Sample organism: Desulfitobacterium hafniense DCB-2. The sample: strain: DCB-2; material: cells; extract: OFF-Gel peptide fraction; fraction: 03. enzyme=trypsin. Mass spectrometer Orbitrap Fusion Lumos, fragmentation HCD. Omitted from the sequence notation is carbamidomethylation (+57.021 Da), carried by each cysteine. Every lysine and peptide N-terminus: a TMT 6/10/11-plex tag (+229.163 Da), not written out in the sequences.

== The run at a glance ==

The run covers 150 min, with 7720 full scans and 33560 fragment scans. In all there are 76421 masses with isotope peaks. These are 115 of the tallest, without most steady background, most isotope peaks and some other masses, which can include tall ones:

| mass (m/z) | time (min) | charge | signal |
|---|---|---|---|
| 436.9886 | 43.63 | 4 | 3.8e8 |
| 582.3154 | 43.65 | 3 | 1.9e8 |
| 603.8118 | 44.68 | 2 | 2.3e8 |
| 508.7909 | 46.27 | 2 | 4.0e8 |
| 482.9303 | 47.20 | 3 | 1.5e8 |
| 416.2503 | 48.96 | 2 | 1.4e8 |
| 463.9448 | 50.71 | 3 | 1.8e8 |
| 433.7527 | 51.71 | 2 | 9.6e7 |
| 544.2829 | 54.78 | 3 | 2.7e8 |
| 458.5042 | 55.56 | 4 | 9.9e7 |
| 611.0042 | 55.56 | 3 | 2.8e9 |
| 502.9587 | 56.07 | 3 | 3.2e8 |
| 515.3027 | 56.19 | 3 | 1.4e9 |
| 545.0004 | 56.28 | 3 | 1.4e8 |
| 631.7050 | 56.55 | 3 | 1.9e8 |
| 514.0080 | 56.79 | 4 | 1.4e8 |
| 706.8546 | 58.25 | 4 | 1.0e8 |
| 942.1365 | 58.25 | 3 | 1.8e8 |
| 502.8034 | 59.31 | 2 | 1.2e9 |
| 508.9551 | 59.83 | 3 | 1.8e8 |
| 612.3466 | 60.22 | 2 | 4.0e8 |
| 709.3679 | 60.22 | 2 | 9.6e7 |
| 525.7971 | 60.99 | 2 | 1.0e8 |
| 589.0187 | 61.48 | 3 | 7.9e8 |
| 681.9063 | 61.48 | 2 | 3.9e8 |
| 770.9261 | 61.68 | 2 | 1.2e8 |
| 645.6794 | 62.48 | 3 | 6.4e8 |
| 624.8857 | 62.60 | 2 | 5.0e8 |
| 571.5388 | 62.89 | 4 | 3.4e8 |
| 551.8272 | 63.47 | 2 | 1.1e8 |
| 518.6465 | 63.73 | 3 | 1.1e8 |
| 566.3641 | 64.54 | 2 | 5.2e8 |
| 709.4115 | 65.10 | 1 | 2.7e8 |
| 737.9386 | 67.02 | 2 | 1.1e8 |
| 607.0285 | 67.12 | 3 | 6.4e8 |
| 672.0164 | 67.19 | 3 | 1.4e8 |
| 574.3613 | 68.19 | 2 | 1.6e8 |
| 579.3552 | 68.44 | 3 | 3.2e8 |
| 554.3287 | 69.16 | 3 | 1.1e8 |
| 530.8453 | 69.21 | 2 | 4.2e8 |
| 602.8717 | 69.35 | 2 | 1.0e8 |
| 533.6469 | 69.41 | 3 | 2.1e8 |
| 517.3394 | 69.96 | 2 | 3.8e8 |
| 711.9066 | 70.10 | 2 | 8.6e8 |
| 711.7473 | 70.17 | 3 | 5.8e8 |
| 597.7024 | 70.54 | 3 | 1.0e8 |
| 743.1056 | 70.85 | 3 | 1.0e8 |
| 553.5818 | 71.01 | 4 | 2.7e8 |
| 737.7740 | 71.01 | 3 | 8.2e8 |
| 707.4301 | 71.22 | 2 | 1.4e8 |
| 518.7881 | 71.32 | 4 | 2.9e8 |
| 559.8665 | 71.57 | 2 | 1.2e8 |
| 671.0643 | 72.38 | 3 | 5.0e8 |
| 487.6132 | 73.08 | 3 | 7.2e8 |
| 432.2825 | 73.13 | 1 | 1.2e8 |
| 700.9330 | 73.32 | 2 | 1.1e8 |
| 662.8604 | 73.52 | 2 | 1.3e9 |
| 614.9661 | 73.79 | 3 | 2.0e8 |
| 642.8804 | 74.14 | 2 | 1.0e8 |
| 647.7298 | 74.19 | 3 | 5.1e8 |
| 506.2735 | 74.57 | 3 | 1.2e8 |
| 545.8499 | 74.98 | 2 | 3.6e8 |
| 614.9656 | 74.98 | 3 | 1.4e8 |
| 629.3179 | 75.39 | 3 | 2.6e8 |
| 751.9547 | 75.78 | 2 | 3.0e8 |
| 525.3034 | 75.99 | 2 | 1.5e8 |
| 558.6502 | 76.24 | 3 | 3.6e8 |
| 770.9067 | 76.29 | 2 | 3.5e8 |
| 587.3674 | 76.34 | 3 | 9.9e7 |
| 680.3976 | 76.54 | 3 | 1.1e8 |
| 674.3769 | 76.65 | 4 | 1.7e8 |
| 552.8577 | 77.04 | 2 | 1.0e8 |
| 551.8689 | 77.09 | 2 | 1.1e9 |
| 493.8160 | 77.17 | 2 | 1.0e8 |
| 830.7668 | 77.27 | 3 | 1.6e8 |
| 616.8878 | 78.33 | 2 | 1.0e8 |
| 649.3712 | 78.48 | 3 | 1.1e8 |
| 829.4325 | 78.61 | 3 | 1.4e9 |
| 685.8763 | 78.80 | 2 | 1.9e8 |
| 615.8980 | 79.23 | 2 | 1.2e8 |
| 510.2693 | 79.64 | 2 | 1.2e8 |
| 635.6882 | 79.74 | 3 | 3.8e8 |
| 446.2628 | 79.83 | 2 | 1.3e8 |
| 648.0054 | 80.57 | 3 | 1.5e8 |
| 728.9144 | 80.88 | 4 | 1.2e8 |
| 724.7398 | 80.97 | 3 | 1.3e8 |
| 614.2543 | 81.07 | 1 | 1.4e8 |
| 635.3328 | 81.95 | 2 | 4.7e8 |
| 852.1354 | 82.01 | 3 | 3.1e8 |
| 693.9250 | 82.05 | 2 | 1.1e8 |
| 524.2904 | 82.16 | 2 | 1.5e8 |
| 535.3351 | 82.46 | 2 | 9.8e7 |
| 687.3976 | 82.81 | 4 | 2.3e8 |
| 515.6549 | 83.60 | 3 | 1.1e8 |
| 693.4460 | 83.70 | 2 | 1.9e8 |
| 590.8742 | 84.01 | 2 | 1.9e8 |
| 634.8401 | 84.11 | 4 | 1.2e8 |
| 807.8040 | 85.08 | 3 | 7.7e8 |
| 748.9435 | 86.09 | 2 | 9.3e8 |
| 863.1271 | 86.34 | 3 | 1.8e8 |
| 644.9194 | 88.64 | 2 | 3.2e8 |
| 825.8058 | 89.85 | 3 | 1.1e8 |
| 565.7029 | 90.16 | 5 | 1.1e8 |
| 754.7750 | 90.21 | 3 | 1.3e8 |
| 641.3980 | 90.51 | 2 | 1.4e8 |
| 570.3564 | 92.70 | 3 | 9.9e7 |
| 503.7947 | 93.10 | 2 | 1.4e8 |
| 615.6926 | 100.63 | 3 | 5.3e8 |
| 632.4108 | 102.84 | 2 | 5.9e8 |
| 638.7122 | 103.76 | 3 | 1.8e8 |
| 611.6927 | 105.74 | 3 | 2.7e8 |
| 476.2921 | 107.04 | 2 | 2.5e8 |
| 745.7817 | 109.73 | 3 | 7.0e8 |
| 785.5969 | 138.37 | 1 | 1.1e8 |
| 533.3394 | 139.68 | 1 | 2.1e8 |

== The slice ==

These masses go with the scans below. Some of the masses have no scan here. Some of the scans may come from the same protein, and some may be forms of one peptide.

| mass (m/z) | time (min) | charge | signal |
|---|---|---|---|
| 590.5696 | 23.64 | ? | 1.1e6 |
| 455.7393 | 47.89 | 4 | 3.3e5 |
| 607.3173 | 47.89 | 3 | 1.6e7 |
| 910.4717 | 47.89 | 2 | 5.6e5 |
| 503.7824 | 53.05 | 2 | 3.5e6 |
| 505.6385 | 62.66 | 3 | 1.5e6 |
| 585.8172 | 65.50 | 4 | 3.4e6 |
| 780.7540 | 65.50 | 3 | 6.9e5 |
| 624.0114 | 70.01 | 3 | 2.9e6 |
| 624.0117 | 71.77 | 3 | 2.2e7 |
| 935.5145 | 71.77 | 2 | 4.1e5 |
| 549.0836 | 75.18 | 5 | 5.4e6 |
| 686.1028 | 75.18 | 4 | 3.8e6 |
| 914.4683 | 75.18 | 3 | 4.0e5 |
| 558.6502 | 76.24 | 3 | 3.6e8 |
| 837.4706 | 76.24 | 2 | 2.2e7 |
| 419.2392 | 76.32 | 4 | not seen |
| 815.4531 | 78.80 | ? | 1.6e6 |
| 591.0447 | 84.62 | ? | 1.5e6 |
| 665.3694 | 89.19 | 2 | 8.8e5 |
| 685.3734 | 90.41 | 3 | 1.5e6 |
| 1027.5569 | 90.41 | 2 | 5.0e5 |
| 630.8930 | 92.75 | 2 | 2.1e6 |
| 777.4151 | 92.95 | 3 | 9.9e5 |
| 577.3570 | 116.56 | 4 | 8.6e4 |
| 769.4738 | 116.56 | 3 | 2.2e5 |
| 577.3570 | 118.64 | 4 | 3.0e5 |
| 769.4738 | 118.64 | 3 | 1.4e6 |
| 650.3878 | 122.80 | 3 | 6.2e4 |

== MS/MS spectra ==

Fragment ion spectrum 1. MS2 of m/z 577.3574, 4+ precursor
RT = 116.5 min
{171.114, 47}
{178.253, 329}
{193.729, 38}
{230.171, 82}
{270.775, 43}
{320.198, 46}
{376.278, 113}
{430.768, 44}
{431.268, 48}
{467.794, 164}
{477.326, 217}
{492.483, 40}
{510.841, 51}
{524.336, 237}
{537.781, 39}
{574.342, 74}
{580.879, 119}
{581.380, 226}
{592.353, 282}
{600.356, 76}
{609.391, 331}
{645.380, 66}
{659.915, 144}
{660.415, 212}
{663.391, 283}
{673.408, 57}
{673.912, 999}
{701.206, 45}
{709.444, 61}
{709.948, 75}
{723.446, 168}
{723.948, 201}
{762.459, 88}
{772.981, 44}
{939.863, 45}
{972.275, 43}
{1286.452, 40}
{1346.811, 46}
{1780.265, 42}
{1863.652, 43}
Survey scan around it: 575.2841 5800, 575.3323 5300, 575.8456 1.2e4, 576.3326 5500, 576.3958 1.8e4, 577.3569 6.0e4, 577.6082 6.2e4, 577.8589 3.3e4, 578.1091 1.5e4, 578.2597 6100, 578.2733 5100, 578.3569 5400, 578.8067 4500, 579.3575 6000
Best match: KFAELLGEVVVADTK
Confidence: 99%
Not ruled out: n/a
Annotated peaks:
internal LG: 171.114
whole tag: 230.171
y1: 376.278
y6^2+: 431.268
b4^2+: 467.794
y2: 477.326
b5^2+: 524.336
y3-H2O: 574.342
b6^2+: 580.879
y3: 592.353
b7^2+: 609.391
y4-H2O: 645.380
y4: 663.391
b8^2+: 673.912
b9^2+: 723.446
b9^2+ isotope: 723.948
y5: 762.459
b10^2+: 772.981
b8: 1346.811

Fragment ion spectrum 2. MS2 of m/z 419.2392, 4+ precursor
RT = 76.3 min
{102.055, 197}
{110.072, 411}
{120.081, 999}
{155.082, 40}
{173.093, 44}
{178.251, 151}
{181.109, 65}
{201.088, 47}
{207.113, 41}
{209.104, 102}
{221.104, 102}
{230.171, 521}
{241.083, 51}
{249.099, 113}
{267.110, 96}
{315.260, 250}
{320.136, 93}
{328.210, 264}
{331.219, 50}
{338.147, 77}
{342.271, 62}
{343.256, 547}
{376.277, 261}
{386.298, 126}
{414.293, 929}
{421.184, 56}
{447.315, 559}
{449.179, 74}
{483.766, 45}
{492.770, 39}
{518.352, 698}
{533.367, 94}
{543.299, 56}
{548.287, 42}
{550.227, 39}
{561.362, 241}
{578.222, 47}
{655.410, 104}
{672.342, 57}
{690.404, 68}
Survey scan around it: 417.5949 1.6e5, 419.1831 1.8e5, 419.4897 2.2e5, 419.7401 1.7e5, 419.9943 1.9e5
Best match: IAFEEAEHAAK
Confidence: 99%
Not ruled out: n/a
Annotated peaks:
imm E: 102.055
imm H: 110.072
imm F: 120.081
internal EA-CO: 173.093
internal HA-CO: 181.109
internal EA: 201.088
internal HA: 209.104
whole tag: 230.171
internal EH-H2O: 249.099
internal EH: 267.110
a1: 315.260
internal AEH-H2O: 320.136
y4^2+: 328.210
internal AEH: 338.147
b1: 343.256
y1: 376.277
a2: 386.298
b2: 414.293
y2: 447.315
y7-H2O^2+: 483.766
y7^2+: 492.770
y3: 518.352
a3: 533.367
y8-H2O^2+: 548.287
b3: 561.362
y4: 655.410
b4: 690.404

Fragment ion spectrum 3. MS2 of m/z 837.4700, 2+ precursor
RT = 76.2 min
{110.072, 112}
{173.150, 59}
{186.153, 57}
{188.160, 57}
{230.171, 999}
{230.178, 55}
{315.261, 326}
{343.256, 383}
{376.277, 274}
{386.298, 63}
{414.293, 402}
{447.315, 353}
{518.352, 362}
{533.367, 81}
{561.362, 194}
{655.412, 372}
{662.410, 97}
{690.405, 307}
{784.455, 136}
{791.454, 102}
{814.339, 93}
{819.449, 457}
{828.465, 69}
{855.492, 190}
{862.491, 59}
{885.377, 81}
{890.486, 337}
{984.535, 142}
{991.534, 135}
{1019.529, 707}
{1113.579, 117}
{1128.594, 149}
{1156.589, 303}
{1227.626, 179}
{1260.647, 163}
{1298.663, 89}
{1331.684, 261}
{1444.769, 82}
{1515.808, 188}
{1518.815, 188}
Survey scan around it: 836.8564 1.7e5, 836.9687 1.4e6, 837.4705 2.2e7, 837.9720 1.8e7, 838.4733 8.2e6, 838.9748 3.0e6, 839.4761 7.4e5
Same neutral mass as scan 2, in a different charge state and at about the same time. Recurring here: that scan's b1, b2, b3, b4, y1, y2, y3 and y4.
Best match: IAFEEAEHAAK
Confidence: 99%
Not ruled out: n/a
Annotated peaks:
imm H: 110.072
whole tag: 230.171
a1: 315.261
b1: 343.256
y1: 376.277
a2: 386.298
b2: 414.293
y2: 447.315
y3: 518.352
a3: 533.367
b3: 561.362
y4: 655.412
a4: 662.410
b4: 690.405
y5: 784.455
a5: 791.454
b5: 819.449
prec-H2O^2+: 828.465
y6: 855.492
a6: 862.491
b6: 890.486
y7: 984.535
a7: 991.534
b7: 1019.529
y8: 1113.579
a8: 1128.594
b8: 1156.589
b9: 1227.626
y9: 1260.647
b10: 1298.663
y10: 1331.684

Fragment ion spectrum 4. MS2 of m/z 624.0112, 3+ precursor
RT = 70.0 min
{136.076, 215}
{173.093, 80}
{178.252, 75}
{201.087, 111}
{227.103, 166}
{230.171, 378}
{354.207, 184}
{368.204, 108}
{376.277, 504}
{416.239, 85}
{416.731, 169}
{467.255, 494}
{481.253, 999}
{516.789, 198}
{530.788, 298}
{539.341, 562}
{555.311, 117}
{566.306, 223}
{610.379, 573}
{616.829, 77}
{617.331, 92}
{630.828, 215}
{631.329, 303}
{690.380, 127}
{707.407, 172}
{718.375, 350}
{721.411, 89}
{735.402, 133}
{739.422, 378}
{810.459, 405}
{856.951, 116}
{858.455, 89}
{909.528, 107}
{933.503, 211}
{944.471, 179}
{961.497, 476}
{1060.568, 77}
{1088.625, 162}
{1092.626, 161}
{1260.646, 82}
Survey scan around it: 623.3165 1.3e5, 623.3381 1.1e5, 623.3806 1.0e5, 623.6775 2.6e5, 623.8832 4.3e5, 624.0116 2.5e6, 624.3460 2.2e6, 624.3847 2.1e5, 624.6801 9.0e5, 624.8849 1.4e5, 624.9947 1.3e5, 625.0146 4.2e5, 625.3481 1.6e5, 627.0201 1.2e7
Best match: REGYPEVAEAYK
Confidence: 99%
Not ruled out: n/a
Annotated peaks:
imm Y: 136.076
internal AE-CO: 173.093
internal AE: 201.087
internal PE: 227.103
whole tag: 230.171
b4^2+: 368.204
y1: 376.277
b5^2+: 416.731
b6^2+: 481.253
b7^2+: 530.788
y2: 539.341
b3-NH3: 555.311
b8^2+: 566.306
y3: 610.379
b9^2+: 630.828
b9^2+ isotope: 631.329
a4: 707.407
b4-NH3: 718.375
y4-H2O: 721.411
b4: 735.402
y4: 739.422
y5: 810.459
y6: 909.528
a6: 933.503
b6-NH3: 944.471
b6: 961.497
b7: 1060.568
b9: 1260.646

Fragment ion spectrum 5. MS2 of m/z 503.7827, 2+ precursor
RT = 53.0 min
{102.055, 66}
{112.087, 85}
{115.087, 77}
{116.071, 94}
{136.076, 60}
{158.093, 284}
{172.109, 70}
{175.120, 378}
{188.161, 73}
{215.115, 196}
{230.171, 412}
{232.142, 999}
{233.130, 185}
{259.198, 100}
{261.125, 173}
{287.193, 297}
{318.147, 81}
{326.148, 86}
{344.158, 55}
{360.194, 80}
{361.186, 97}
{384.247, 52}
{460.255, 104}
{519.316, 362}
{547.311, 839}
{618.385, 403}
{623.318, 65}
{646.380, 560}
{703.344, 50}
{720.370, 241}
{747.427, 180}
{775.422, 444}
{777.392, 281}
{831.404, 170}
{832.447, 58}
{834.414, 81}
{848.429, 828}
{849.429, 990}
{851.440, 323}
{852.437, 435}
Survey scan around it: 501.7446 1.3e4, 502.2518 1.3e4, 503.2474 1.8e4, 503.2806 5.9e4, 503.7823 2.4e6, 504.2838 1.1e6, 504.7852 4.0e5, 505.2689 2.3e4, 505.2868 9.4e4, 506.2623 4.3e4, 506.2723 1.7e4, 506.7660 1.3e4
Best match: GPYVEGR
Confidence: 99%
Not ruled out: n/a
Annotated peaks:
imm E: 102.055
imm R-NH3: 112.087
imm Y: 136.076
y1-NH3: 158.093
y1: 175.120
y2-NH3: 215.115
whole tag: 230.171
y2: 232.142
internal PY-CO: 233.130
a1: 259.198
internal PY: 261.125
b1: 287.193
y3-NH3: 344.158
internal PYV: 360.194
y3: 361.186
b2: 384.247
y4: 460.255
a3: 519.316
b3: 547.311
a4: 618.385
y5: 623.318
b4: 646.380
y6-NH3: 703.344
y6: 720.370
a5: 747.427
b5: 775.422
b6: 832.447

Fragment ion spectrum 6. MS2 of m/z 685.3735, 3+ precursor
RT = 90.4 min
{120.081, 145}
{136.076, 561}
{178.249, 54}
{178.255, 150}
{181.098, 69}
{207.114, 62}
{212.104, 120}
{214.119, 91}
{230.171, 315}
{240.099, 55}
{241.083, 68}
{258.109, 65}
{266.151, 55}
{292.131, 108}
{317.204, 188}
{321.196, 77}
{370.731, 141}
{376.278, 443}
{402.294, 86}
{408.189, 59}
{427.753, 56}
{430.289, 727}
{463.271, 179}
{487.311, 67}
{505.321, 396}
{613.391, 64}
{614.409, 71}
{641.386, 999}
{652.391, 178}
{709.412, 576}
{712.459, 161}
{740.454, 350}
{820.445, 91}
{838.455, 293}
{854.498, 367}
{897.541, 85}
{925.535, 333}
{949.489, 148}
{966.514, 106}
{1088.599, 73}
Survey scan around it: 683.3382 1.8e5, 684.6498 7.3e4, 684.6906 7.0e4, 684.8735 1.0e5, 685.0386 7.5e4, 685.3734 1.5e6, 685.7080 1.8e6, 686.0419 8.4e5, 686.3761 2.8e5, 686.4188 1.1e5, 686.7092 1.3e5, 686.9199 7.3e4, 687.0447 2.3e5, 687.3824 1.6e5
Best match: SLPNVNAYQEGFEK
Confidence: 99%
Not ruled out: n/a
Annotated peaks:
imm F: 120.081
imm Y: 136.076
internal PN: 212.104
internal NV: 214.119
whole tag: 230.171
internal QE-H2O: 240.099
internal QE: 258.109
internal YQ: 292.131
b1: 317.204
y1: 376.278
a2: 402.294
b2: 430.289
y2-H2O: 487.311
y2: 505.321
a4: 613.391
b4: 641.386
y3: 652.391
y4: 709.412
a5: 712.459
b5: 740.454
y5-H2O: 820.445
y5: 838.455
b6: 854.498
a7: 897.541
b7: 925.535
y6-NH3: 949.489
y6: 966.514
b8: 1088.599

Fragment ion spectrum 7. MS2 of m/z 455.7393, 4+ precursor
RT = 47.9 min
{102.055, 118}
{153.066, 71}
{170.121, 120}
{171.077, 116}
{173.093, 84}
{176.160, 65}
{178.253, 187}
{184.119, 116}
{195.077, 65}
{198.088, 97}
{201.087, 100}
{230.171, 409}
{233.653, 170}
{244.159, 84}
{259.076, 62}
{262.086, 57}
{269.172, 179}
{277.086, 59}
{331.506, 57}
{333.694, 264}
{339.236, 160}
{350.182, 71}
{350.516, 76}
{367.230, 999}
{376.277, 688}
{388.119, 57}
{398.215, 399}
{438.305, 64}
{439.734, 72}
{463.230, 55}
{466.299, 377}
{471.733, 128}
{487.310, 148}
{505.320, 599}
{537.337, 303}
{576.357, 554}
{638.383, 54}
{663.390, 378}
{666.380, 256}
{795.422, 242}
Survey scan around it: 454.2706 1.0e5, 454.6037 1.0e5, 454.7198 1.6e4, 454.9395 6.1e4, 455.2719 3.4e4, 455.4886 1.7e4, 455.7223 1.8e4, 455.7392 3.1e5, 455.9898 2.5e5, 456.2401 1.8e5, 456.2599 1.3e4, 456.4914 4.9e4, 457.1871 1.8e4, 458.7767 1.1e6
Best match: HVAEEM(ox)NTSAEK
Confidence: 99%
Not ruled out: n/a
Annotated peaks:
imm E: 102.055
internal AE-CO: 173.093
b1^2+: 184.119
internal AE: 201.087
whole tag: 230.171
b2^2+: 233.653
y2-H2O^2+: 244.159
internal EM(ox)-H2O: 259.076
internal M(ox)N: 262.086
b3^2+: 269.172
internal EM(ox): 277.086
b4^2+: 333.694
a1: 339.236
b1: 367.230
y1: 376.277
b5^2+: 398.215
a2: 438.305
b2: 466.299
b6^2+: 471.733
y2-H2O: 487.310
y2: 505.320
b3: 537.337
y3: 576.357
a4: 638.383
y4: 663.390
b4: 666.380
b5: 795.422

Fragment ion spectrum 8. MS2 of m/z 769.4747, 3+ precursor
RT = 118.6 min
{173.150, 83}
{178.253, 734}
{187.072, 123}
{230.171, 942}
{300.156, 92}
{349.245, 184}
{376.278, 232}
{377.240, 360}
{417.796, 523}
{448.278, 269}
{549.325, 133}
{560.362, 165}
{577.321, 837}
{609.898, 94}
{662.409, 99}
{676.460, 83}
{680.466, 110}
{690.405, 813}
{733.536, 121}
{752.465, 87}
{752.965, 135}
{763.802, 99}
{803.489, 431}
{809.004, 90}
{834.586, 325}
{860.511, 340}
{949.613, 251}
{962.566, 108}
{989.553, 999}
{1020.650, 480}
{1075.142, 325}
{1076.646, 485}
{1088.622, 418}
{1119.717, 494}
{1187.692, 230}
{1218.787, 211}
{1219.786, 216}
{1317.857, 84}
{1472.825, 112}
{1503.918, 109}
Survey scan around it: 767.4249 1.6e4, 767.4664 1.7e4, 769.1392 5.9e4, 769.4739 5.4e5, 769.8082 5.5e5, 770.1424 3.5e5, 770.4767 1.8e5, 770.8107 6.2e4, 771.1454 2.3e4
Best match: FAELLGEVVVADTKK
Confidence: 99%
Not ruled out: n/a
Annotated peaks:
internal GE: 187.072
whole tag: 230.171
internal LGE: 300.156
a1: 349.245
y1: 376.278
b1: 377.240
y3^2+: 417.796
b2: 448.278
a3: 549.325
y6^2+: 560.362
b3: 577.321
y7^2+: 609.898
a4: 662.409
b4: 690.405
y2: 733.536
y10^2+: 752.465
y10^2+ isotope: 752.965
prec-NH3^3+: 763.802
b5: 803.489
y11^2+: 809.004
y3: 834.586
b6: 860.511
y4: 949.613
b7: 989.553
y5: 1020.650
b8: 1088.622
y6: 1119.717
b9: 1187.692
y7: 1218.787
y7 isotope: 1219.786
y8: 1317.857
b12: 1472.825
y10: 1503.918

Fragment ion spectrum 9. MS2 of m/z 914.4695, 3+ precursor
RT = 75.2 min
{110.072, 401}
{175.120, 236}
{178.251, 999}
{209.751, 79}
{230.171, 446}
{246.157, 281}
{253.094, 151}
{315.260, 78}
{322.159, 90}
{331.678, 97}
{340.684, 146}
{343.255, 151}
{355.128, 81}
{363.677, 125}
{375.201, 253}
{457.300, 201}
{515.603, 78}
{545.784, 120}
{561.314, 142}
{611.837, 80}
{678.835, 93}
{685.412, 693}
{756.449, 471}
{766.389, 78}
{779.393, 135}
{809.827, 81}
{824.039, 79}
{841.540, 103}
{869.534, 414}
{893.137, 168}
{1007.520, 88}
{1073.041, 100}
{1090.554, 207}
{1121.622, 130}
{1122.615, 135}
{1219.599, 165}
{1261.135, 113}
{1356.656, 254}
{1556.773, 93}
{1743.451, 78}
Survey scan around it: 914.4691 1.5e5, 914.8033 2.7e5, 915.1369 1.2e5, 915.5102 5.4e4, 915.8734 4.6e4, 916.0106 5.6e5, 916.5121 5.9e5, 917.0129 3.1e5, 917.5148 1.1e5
Best match: LNLDAIHDTVHEM(ox)CKDEAR
Confidence: 99%
Not ruled out: n/a
Annotated peaks:
imm H: 110.072
y1: 175.120
whole tag: 230.171
y2: 246.157
internal HD: 253.094
a1: 315.260
b1: 343.255
y3: 375.201
b2: 457.300
b8^2+: 561.314
b9^2+: 611.837
b4: 685.412
b5: 756.449
a6: 841.540
b6: 869.534
prec-CH4SO^3+: 893.137
y6: 1007.520
y7-CH4SO: 1090.554
b8: 1121.622
y8-CH4SO: 1219.599
y9-CH4SO: 1356.656
y11-CH4SO: 1556.773

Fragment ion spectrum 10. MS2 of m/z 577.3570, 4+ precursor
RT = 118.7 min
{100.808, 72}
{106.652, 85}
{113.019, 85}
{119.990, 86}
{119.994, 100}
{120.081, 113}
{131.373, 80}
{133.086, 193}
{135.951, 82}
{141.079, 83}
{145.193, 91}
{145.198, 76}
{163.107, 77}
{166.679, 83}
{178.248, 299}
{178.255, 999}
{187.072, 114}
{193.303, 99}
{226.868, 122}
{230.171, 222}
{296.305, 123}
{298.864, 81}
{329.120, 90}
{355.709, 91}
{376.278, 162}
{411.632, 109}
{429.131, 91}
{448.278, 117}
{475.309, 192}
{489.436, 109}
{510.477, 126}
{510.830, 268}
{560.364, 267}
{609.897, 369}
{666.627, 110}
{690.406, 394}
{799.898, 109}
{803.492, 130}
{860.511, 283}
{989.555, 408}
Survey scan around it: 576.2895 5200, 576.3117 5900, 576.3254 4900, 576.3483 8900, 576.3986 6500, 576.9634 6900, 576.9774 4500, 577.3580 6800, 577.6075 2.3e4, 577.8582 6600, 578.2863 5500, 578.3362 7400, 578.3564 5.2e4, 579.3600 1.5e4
The same neutral mass as scan 8, at another charge and at about the same time. Recurring here: scan 8's b2, b4, b5, b6, b7, y1, y6^2+ and y7^2+.
Best match: FAELLGEVVVADTKK
Confidence: 99%
Not ruled out: n/a
Annotated peaks:
imm F: 120.081
whole tag: 230.171
y1: 376.278
b2: 448.278
y4^2+: 475.309
y5^2+: 510.830
y6^2+: 560.364
y7^2+: 609.897
b4: 690.406
b5: 803.492
b6: 860.511
b7: 989.555

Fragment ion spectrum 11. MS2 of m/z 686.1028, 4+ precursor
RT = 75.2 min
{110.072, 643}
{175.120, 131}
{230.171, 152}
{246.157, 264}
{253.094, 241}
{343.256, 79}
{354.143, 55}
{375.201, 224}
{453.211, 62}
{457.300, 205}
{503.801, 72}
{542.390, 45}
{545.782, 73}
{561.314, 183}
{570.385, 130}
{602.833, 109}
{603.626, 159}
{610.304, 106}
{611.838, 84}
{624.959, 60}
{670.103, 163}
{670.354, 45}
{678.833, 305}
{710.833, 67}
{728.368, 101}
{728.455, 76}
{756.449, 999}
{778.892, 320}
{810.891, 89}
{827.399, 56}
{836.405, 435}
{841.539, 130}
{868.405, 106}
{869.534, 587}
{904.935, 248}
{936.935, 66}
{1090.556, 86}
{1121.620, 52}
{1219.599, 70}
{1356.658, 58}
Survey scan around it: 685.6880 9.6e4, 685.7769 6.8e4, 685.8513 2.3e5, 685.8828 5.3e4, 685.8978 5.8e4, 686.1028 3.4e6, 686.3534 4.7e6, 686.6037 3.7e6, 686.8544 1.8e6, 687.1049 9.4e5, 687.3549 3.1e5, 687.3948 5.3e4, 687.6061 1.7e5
Same neutral mass as scan 9, at another charge and at about the same time. Shared peaks include scan 9's b5, b6, b8, b8^2+, b9^2+, y1, y2 and y3.
Best match: LNLDAIHDTVHEM(ox)CKDEAR
Confidence: 99%
Not ruled out: n/a
Annotated peaks:
imm H: 110.072
y1: 175.120
whole tag: 230.171
y2: 246.157
internal HD: 253.094
b1: 343.256
internal HDT: 354.143
y3: 375.201
internal HDTV: 453.211
b2: 457.300
b7^2+: 503.801
a3: 542.390
b8^2+: 561.314
b3: 570.385
b9-H2O^2+: 602.833
b9^2+: 611.838
y13^3+: 624.959
prec-CH4SO^4+: 670.103
prec-CH4SO^4+ isotope: 670.354
y9-CH4SO^2+: 678.833
y9^2+: 710.833
a5: 728.455
b5: 756.449
y11-CH4SO^2+: 778.892
y11^2+: 810.891
y12-CH4SO^2+: 836.405
a6: 841.539
y12^2+: 868.405
b6: 869.534
y13-CH4SO^2+: 904.935
y13^2+: 936.935
y7-CH4SO: 1090.556
b8: 1121.620
y8-CH4SO: 1219.599
y9-CH4SO: 1356.658

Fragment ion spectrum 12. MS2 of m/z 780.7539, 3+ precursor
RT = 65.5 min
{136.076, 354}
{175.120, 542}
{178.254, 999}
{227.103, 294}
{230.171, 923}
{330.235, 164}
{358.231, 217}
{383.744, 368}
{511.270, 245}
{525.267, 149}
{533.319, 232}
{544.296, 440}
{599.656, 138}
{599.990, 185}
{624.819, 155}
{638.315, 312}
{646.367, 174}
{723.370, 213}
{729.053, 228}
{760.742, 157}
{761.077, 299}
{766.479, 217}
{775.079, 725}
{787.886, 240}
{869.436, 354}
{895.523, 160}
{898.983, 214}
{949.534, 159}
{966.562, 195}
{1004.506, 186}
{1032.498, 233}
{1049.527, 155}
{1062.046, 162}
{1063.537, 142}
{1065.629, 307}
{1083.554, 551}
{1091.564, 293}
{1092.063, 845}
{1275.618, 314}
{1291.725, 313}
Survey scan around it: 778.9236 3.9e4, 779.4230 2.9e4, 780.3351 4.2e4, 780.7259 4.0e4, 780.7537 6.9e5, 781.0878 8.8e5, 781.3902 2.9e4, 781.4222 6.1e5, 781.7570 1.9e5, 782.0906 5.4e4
Best match: QADREGYPEVAEAYKR
Confidence: 99%
Not ruled out: n/a
Annotated peaks:
imm Y: 136.076
y1: 175.120
internal PE: 227.103
whole tag: 230.171
a1: 330.235
b1: 358.231
y4^2+: 383.744
b7^2+: 525.267
y7^2+: 533.319
b3: 544.296
y13^3+: 599.656
y13^3+ isotope: 599.990
b9^2+: 638.315
y9^2+: 646.367
b11^2+: 723.370
y4: 766.479
prec-NH3^3+: 775.079
b12^2+: 787.886
b6-NH3: 869.436
y5: 895.523
y13^2+: 898.983
y6-NH3: 949.534
y6: 966.562
b7-NH3: 1032.498
b7: 1049.527
y7: 1065.629
b9: 1275.618
y9: 1291.725

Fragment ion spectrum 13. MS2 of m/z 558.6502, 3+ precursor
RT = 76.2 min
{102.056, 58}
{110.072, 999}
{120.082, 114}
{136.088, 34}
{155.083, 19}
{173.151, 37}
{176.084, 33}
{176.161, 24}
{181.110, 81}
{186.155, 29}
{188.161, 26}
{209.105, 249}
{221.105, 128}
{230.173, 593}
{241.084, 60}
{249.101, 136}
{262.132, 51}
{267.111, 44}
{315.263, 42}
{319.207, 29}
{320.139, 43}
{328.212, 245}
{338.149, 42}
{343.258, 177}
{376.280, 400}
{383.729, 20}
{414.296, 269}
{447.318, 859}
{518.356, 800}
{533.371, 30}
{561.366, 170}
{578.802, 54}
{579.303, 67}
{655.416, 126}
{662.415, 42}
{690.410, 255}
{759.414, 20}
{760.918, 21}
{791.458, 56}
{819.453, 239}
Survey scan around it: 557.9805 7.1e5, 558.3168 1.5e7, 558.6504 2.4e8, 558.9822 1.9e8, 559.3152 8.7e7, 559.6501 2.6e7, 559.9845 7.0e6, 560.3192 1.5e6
The same neutral mass as scan 2, at another charge and at about the same time. Recurring here: that scan's b2, b3, b4, y1, y2, y3, y4 and y4^2+.
Best match: IAFEEAEHAAK
Confidence: 99%
Not ruled out: n/a
Annotated peaks:
imm E: 102.056
imm H: 110.072
imm F: 120.082
internal HA-CO: 181.110
internal HA: 209.105
whole tag: 230.173
internal EH-H2O: 249.101
internal EH: 267.111
a1: 315.263
internal AEH-H2O: 320.139
y4^2+: 328.212
internal AEH: 338.149
b1: 343.258
y1: 376.280
y5-H2O^2+: 383.729
b2: 414.296
y2: 447.318
y3: 518.356
a3: 533.371
b3: 561.366
b8^2+: 578.802
b8^2+ isotope: 579.303
y4: 655.416
a4: 662.415
b4: 690.410
a5: 791.458
b5: 819.453

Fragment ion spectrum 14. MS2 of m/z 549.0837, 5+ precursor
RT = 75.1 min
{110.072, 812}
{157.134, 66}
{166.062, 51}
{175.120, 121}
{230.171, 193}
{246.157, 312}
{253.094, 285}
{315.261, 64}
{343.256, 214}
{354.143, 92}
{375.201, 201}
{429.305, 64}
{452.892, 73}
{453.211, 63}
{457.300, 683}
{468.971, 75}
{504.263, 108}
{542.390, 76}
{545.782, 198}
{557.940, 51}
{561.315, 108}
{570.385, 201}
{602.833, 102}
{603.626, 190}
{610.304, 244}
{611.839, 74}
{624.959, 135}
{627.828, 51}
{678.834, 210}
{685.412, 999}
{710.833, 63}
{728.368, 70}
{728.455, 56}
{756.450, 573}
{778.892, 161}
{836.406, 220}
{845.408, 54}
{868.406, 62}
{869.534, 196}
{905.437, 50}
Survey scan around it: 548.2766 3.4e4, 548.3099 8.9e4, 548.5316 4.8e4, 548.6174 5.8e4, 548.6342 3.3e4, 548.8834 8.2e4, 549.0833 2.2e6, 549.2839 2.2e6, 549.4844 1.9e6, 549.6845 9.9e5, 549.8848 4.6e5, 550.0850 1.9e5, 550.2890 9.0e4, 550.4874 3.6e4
The same neutral mass as scan 11, in a different charge state and at about the same time. The peaks in common include that scan's b8^2+, b9^2+, y1, y2, y3, y9^2+, y12^2+ and y13^3+.
Best match: LNLDAIHDTVHEM(ox)CKDEAR
Confidence: 99%
Not ruled out: n/a
Annotated peaks:
imm H: 110.072
y1: 175.120
whole tag: 230.171
y2: 246.157
internal HD: 253.094
a1: 315.261
b1: 343.256
internal HDT: 354.143
y3: 375.201
a2: 429.305
internal HDTV: 453.211
b2: 457.300
y6^2+: 504.263
a3: 542.390
b8^2+: 561.315
b3: 570.385
b9-H2O^2+: 602.833
b9^2+: 611.839
y13^3+: 624.959
y9-CH4SO^2+: 678.834
b4: 685.412
y9^2+: 710.833
a5: 728.455
b5: 756.450
y12-CH4SO^2+: 836.406
y12^2+: 868.406
b6: 869.534

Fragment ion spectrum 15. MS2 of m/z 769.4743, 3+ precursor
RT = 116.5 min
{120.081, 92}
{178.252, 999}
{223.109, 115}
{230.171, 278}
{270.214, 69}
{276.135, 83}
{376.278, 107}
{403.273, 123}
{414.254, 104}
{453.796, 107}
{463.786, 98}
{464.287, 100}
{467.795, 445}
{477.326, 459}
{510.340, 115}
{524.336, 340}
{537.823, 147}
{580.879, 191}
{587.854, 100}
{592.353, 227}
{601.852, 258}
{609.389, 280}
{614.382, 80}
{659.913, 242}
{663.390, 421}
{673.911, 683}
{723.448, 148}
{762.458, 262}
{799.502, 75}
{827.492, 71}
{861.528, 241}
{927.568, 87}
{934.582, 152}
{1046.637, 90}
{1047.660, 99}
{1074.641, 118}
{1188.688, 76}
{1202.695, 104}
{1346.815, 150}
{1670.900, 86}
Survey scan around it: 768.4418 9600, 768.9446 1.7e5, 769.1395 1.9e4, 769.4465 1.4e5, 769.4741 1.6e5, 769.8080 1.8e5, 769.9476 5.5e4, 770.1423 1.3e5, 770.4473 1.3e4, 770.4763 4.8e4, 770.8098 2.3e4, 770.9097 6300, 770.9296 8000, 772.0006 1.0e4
The same neutral mass as scan 1, in a different charge state and at about the same time. The peaks in common include scan 1's b8, b8^2+, b9^2+, y1, y2, y3, y4 and y5.
Best match: KFAELLGEVVVADTK
Confidence: 99%
Not ruled out: n/a
Annotated peaks:
imm F: 120.081
whole tag: 230.171
y1: 376.278
b3^2+: 403.273
b4^2+: 467.795
y2: 477.326
b5^2+: 524.336
b6^2+: 580.879
y3: 592.353
b7^2+: 609.389
y4: 663.390
b8^2+: 673.911
b9^2+: 723.448
y5: 762.458
y6: 861.528
b4: 934.582
b5: 1047.660
b8: 1346.815

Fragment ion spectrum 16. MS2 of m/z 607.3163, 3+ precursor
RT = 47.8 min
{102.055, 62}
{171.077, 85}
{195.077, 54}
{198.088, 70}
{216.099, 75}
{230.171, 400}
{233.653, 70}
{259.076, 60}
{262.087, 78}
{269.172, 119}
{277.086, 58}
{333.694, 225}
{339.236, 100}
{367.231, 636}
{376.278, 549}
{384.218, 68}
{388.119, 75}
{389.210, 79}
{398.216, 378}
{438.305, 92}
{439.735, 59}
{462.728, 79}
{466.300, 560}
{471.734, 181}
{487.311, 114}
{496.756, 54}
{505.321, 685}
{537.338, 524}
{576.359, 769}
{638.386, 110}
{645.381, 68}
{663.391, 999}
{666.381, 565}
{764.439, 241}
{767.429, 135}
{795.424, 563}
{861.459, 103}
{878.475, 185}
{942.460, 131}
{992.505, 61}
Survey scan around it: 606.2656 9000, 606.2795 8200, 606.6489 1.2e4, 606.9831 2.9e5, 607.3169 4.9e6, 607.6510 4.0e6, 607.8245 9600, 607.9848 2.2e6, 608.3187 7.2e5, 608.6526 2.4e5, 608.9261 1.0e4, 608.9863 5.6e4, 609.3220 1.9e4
Same neutral mass as scan 7, in a different charge state and at about the same time. Shared peaks include scan 7's b4^2+, b5, b5^2+, b6^2+, y1, y2, y3 and y4.
Best match: HVAEEM(ox)NTSAEK
Confidence: 99%
Not ruled out: n/a
Annotated peaks:
imm E: 102.055
internal NT-H2O: 198.088
internal NT: 216.099
whole tag: 230.171
b2^2+: 233.653
internal EM(ox)-H2O: 259.076
internal M(ox)N: 262.087
b3^2+: 269.172
internal EM(ox): 277.086
b4^2+: 333.694
a1: 339.236
b1: 367.231
y1: 376.278
b5-H2O^2+: 389.210
b5^2+: 398.216
a2: 438.305
b6-H2O^2+: 462.728
b2: 466.300
b6^2+: 471.734
y2-H2O: 487.311
y2: 505.321
b3: 537.338
y3: 576.359
a4: 638.386
y4-H2O: 645.381
y4: 663.391
b4: 666.381
y5: 764.439
a5: 767.429
b5: 795.424
y6-NH3: 861.459
y6: 878.475
b6: 942.460
b7-CH4SO: 992.505

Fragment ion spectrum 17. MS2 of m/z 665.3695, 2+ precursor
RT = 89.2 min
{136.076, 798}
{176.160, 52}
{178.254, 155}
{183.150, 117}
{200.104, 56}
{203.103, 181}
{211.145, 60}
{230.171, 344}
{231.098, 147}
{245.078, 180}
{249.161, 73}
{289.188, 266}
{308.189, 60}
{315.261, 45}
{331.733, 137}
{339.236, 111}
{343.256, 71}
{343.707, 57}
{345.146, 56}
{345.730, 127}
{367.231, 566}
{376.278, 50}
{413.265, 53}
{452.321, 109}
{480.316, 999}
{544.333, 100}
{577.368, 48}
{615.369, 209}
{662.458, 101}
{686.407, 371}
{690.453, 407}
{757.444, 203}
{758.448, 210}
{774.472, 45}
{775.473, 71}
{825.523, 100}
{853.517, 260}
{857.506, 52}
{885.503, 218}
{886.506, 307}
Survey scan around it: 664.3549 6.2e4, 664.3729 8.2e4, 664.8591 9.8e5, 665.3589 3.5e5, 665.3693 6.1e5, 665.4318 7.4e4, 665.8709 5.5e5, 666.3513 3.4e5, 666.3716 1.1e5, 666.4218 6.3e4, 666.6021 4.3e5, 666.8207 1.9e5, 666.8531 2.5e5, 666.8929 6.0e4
Best match: HIPIYITED
Confidence: 95%
Not ruled out: n/a
Annotated peaks:
imm Y: 136.076
internal IP-CO: 183.150
internal TE-CO: 203.103
internal IP: 211.145
whole tag: 230.171
internal TE: 231.098
y2-H2O: 245.078
a1: 339.236
b4^2+: 345.730
b1: 367.231
a2: 452.321
b2: 480.316
b3: 577.368
a4: 662.458
b4: 690.453
a5: 825.523
b5: 853.517

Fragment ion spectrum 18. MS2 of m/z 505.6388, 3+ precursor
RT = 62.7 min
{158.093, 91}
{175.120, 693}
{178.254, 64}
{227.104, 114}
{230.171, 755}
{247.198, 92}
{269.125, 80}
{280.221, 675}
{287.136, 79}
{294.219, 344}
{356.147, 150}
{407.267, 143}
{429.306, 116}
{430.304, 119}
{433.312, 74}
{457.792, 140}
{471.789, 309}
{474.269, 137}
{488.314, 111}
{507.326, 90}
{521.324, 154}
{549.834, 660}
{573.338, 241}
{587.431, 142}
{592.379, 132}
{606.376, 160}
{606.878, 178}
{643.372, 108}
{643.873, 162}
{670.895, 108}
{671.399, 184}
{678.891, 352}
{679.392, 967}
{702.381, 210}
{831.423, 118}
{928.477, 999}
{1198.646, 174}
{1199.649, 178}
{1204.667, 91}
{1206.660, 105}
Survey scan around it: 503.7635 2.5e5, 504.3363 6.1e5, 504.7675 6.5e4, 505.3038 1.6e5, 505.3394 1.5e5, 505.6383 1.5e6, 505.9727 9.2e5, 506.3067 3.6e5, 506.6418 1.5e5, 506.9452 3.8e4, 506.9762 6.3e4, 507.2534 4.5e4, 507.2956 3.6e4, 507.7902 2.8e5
Best match: KPEEVGLER
Confidence: 99%
Not ruled out: n/a
Annotated peaks:
y1-NH3: 158.093
y1: 175.120
internal PE: 227.104
whole tag: 230.171
y2-NH3: 287.136
b1^2+: 294.219
internal PEE: 356.147
b3^2+: 407.267
b4^2+: 471.789
y4: 474.269
b5^2+: 521.324
b6^2+: 549.834
y5: 573.338
b1: 587.431
b7^2+: 606.376
b7^2+ isotope: 606.878
b8^2+: 670.895
y6: 702.381
y7: 831.423
y8: 928.477

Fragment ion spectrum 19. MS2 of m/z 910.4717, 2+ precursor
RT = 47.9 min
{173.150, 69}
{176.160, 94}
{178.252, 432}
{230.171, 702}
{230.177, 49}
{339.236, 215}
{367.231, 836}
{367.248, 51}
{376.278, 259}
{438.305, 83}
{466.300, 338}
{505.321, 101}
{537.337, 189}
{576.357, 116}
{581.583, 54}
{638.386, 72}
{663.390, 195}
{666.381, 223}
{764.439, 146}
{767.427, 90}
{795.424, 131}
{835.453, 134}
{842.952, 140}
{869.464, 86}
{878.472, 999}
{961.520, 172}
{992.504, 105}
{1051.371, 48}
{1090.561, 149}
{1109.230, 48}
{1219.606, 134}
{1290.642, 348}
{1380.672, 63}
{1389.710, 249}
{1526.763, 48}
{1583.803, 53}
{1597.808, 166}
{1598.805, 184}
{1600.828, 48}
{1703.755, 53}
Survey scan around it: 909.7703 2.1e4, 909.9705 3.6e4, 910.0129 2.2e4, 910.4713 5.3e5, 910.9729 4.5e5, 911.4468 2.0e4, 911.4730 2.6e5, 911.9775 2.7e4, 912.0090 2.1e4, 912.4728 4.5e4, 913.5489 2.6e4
The same neutral mass as scan 7, in a different charge state and at about the same time. Shared peaks include scan 7's b2, b3, b4, b5, y1, y2, y3 and y4.
Best match: HVAEEM(ox)NTSAEK
Confidence: 99%
Not ruled out: n/a
Annotated peaks:
whole tag: 230.171
a1: 339.236
b1: 367.231
y1: 376.278
a2: 438.305
b2: 466.300
y2: 505.321
b3: 537.337
y3: 576.357
a4: 638.386
y4: 663.390
b4: 666.381
y5: 764.439
a5: 767.427
b5: 795.424
prec-CH4SO^2+: 878.472
y7-CH4SO: 961.520
b7-CH4SO: 992.504
y8-CH4SO: 1090.561
y9-CH4SO: 1219.606
y10-CH4SO: 1290.642
b11-CH4SO: 1380.672
y11-CH4SO: 1389.710

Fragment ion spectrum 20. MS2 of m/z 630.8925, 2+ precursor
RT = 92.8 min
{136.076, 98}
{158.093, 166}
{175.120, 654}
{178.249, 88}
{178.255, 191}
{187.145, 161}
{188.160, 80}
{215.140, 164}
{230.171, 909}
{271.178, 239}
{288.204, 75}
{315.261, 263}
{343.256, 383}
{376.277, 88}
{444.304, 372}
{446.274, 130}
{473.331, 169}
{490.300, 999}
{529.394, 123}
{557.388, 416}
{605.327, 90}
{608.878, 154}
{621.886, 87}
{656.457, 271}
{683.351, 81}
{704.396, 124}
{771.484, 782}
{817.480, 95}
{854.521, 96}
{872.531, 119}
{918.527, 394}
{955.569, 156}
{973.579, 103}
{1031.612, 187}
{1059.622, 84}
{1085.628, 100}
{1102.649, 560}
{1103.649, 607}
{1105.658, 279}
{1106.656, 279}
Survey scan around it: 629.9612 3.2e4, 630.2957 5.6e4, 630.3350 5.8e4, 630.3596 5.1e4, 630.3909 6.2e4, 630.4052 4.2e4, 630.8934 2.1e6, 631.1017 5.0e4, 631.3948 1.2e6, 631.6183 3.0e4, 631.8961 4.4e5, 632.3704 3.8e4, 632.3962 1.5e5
Best match: LTIVDTTLR
Confidence: 99%
Not ruled out: n/a
Annotated peaks:
y1-NH3: 158.093
y1: 175.120
internal TI-CO: 187.145
internal TI: 215.140
whole tag: 230.171
y2-NH3: 271.178
y2: 288.204
a1: 315.261
b1: 343.256
b2: 444.304
y4: 490.300
a3: 529.394
b3: 557.388
y5: 605.327
prec-H2O^2+: 621.886
b4: 656.457
y6: 704.396
b5: 771.484
y7: 817.480
b6-H2O: 854.521
b6: 872.531
y8: 918.527
b7-H2O: 955.569
b7: 973.579

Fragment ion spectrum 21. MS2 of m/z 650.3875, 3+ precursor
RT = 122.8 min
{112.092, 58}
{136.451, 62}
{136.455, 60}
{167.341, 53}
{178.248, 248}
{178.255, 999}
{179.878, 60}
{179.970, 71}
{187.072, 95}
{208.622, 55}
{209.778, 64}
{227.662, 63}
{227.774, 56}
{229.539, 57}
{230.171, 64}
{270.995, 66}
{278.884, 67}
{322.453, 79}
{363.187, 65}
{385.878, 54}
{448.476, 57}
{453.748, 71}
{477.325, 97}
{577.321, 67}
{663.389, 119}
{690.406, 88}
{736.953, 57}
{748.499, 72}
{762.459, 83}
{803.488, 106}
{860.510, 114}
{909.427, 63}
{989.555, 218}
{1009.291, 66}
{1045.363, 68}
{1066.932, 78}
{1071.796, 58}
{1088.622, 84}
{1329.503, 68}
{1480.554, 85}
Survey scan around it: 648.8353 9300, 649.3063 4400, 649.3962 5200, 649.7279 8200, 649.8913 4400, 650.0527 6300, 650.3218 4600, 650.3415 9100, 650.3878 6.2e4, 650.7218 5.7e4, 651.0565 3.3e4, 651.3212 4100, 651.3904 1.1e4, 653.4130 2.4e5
Compared with scan 10, this peptide measures about 357.26 Da lighter. Shared peaks include scan 10's b4, b5, b6 and b7.
Best match: FAELLGEVVVADTK
Confidence: 99%
Not ruled out: n/a
Annotated peaks:
whole tag: 230.171
y2: 477.325
b3: 577.321
y4: 663.389
b4: 690.406
y5: 762.459
b5: 803.488
b6: 860.510
b7: 989.555
b8: 1088.622

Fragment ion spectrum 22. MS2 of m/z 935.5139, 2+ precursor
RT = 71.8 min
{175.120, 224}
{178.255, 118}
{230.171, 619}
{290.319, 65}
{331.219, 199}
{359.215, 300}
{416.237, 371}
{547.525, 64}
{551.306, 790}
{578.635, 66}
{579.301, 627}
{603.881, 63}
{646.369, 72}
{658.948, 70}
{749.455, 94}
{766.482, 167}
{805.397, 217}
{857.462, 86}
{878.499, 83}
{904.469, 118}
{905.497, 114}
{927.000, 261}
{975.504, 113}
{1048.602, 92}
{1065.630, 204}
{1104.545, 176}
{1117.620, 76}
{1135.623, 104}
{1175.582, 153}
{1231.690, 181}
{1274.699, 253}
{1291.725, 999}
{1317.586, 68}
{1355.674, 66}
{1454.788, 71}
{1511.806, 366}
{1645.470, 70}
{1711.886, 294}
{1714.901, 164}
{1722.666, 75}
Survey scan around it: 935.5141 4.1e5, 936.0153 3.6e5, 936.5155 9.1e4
Relative to scan 12, the neutral mass is about 470.23 Da lighter. Shared peaks include that scan's y1, y4, y7, y9 and y9^2+. Moved by the same mass: that scan's b7 to 579.301 (b3 here), b9 to 805.397 (b5 here).
Best match: EGYPEVAEAYKR
Confidence: 99%
Not ruled out: n/a
Annotated peaks:
y1: 175.120
whole tag: 230.171
a1: 331.219
b1: 359.215
b2: 416.237
a3: 551.306
b3: 579.301
y9^2+: 646.369
y4-NH3: 749.455
y4: 766.482
b5: 805.397
y5-NH3: 878.499
b6: 904.469
prec-NH3^2+: 927.000
b7: 975.504
y7-NH3: 1048.602
y7: 1065.630
b8: 1104.545
b9: 1175.582
y9-NH3: 1274.699
y9: 1291.725
y10: 1454.788
y11: 1511.806

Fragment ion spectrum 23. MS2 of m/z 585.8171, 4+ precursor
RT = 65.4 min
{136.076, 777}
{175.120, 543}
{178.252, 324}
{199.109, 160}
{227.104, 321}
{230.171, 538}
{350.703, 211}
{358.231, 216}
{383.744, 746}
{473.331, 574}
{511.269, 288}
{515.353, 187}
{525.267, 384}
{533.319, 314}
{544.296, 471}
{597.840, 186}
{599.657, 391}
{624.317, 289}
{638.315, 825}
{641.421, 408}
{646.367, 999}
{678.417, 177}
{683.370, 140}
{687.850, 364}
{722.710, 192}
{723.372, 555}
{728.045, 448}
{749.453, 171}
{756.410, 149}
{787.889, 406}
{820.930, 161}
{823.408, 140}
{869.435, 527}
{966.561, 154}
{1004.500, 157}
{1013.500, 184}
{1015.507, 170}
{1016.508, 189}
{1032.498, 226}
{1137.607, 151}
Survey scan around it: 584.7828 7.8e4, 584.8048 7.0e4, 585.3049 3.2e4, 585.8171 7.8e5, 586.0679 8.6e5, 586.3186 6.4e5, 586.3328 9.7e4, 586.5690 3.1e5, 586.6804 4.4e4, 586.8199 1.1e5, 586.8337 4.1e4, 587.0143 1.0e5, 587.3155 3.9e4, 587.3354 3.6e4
Same neutral mass as scan 12, in a different charge state and at about the same time. The peaks in common include that scan's b11^2+, b12^2+, y1, y4^2+, y6, y7^2+, y9^2+ and y13^3+.
Best match: QADREGYPEVAEAYKR
Confidence: 99%
Not ruled out: n/a
Annotated peaks:
imm Y: 136.076
y1: 175.120
internal PE-CO: 199.109
internal PE: 227.104
whole tag: 230.171
b4^2+: 350.703
b1: 358.231
y4^2+: 383.744
y2-NH3: 515.353
b7^2+: 525.267
y7^2+: 533.319
b3: 544.296
y8^2+: 597.840
y13^3+: 599.657
b9^2+: 638.315
y9^2+: 646.367
y3-NH3: 678.417
b4-NH3: 683.370
b10^2+: 687.850
b15^3+: 722.710
b11^2+: 723.372
y4-NH3: 749.453
y11^2+: 756.410
b12^2+: 787.889
y12^2+: 820.930
b13^2+: 823.408
b6-NH3: 869.435
y6: 966.561
b7-NH3: 1032.498

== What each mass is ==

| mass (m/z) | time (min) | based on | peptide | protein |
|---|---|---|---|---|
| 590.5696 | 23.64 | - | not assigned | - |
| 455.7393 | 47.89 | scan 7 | HVAEEM(ox)NTSAEK | Methyl-accepting chemotaxis sensory transducer with Cache sensor (B8G266) |
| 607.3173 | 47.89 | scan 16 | HVAEEM(ox)NTSAEK | Methyl-accepting chemotaxis sensory transducer with Cache sensor (B8G266) |
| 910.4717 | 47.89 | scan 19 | HVAEEM(ox)NTSAEK | Methyl-accepting chemotaxis sensory transducer with Cache sensor (B8G266) |
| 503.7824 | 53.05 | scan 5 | GPYVEGR | rpsS |
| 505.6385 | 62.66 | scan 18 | KPEEVGLER | Homocitrate synthase (B8FP49) |
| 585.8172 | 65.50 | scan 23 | QADREGYPEVAEAYKR | Rubrerythrin (B8FWS0) |
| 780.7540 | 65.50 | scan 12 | QADREGYPEVAEAYKR | Rubrerythrin (B8FWS0) |
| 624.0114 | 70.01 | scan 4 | REGYPEVAEAYK | Rubrerythrin (B8FWS0) |
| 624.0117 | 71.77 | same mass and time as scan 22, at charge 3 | EGYPEVAEAYKR | Rubrerythrin (B8FWS0) |
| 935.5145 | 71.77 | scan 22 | EGYPEVAEAYKR | Rubrerythrin (B8FWS0) |
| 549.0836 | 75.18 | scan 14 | LNLDAIHDTVHEM(ox)CKDEAR | Rubrerythrin (B8FWS0) |
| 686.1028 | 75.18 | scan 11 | LNLDAIHDTVHEM(ox)CKDEAR | Rubrerythrin (B8FWS0) |
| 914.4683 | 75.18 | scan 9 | LNLDAIHDTVHEM(ox)CKDEAR | Rubrerythrin (B8FWS0) |
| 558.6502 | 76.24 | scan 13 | IAFEEAEHAAK | Rubrerythrin (B8FWS0) |
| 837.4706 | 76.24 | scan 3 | IAFEEAEHAAK | Rubrerythrin (B8FWS0) |
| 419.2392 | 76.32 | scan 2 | IAFEEAEHAAK | Rubrerythrin (B8FWS0) |
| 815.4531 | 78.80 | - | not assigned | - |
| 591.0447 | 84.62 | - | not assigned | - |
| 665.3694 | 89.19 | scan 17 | HIPIYITED | rpsS |
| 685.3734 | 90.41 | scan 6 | SLPNVNAYQEGFEK | napA |
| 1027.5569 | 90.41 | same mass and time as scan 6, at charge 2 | SLPNVNAYQEGFEK | napA |
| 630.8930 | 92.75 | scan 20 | LTIVDTTLR | Homocitrate synthase (B8FP49) |
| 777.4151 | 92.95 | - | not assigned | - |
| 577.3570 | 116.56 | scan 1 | KFAELLGEVVVADTK | Rubrerythrin (B8FWS0) |
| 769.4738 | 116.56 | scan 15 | KFAELLGEVVVADTK | Rubrerythrin (B8FWS0) |
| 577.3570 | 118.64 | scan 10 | FAELLGEVVVADTKK | Rubrerythrin (B8FWS0) |
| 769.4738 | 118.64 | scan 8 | FAELLGEVVVADTKK | Rubrerythrin (B8FWS0) |
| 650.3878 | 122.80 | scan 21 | FAELLGEVVVADTK | Rubrerythrin (B8FWS0) |

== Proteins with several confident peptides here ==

- Scans 1, 2, 3, 4, 8, 9, 10, 11, 12, 13, 14, 15, 21, 22 and 23: 8 peptides of Rubrerythrin (Dhaf_4567, B8FWS0). These scans cover residues 82-123 and 149-167 of its 181 residues.
- Scans 5 and 17: 2 peptides of Small ribosomal subunit protein uS19 (rpsS, B8G1X0). These scans cover residues 8-14 and 57-65 of its 93 residues.
- Scans 18 and 20: 2 peptides of Homocitrate synthase (Dhaf_1522, B8FP49). These scans cover residues 6-14 and 305-313 of its 387 residues.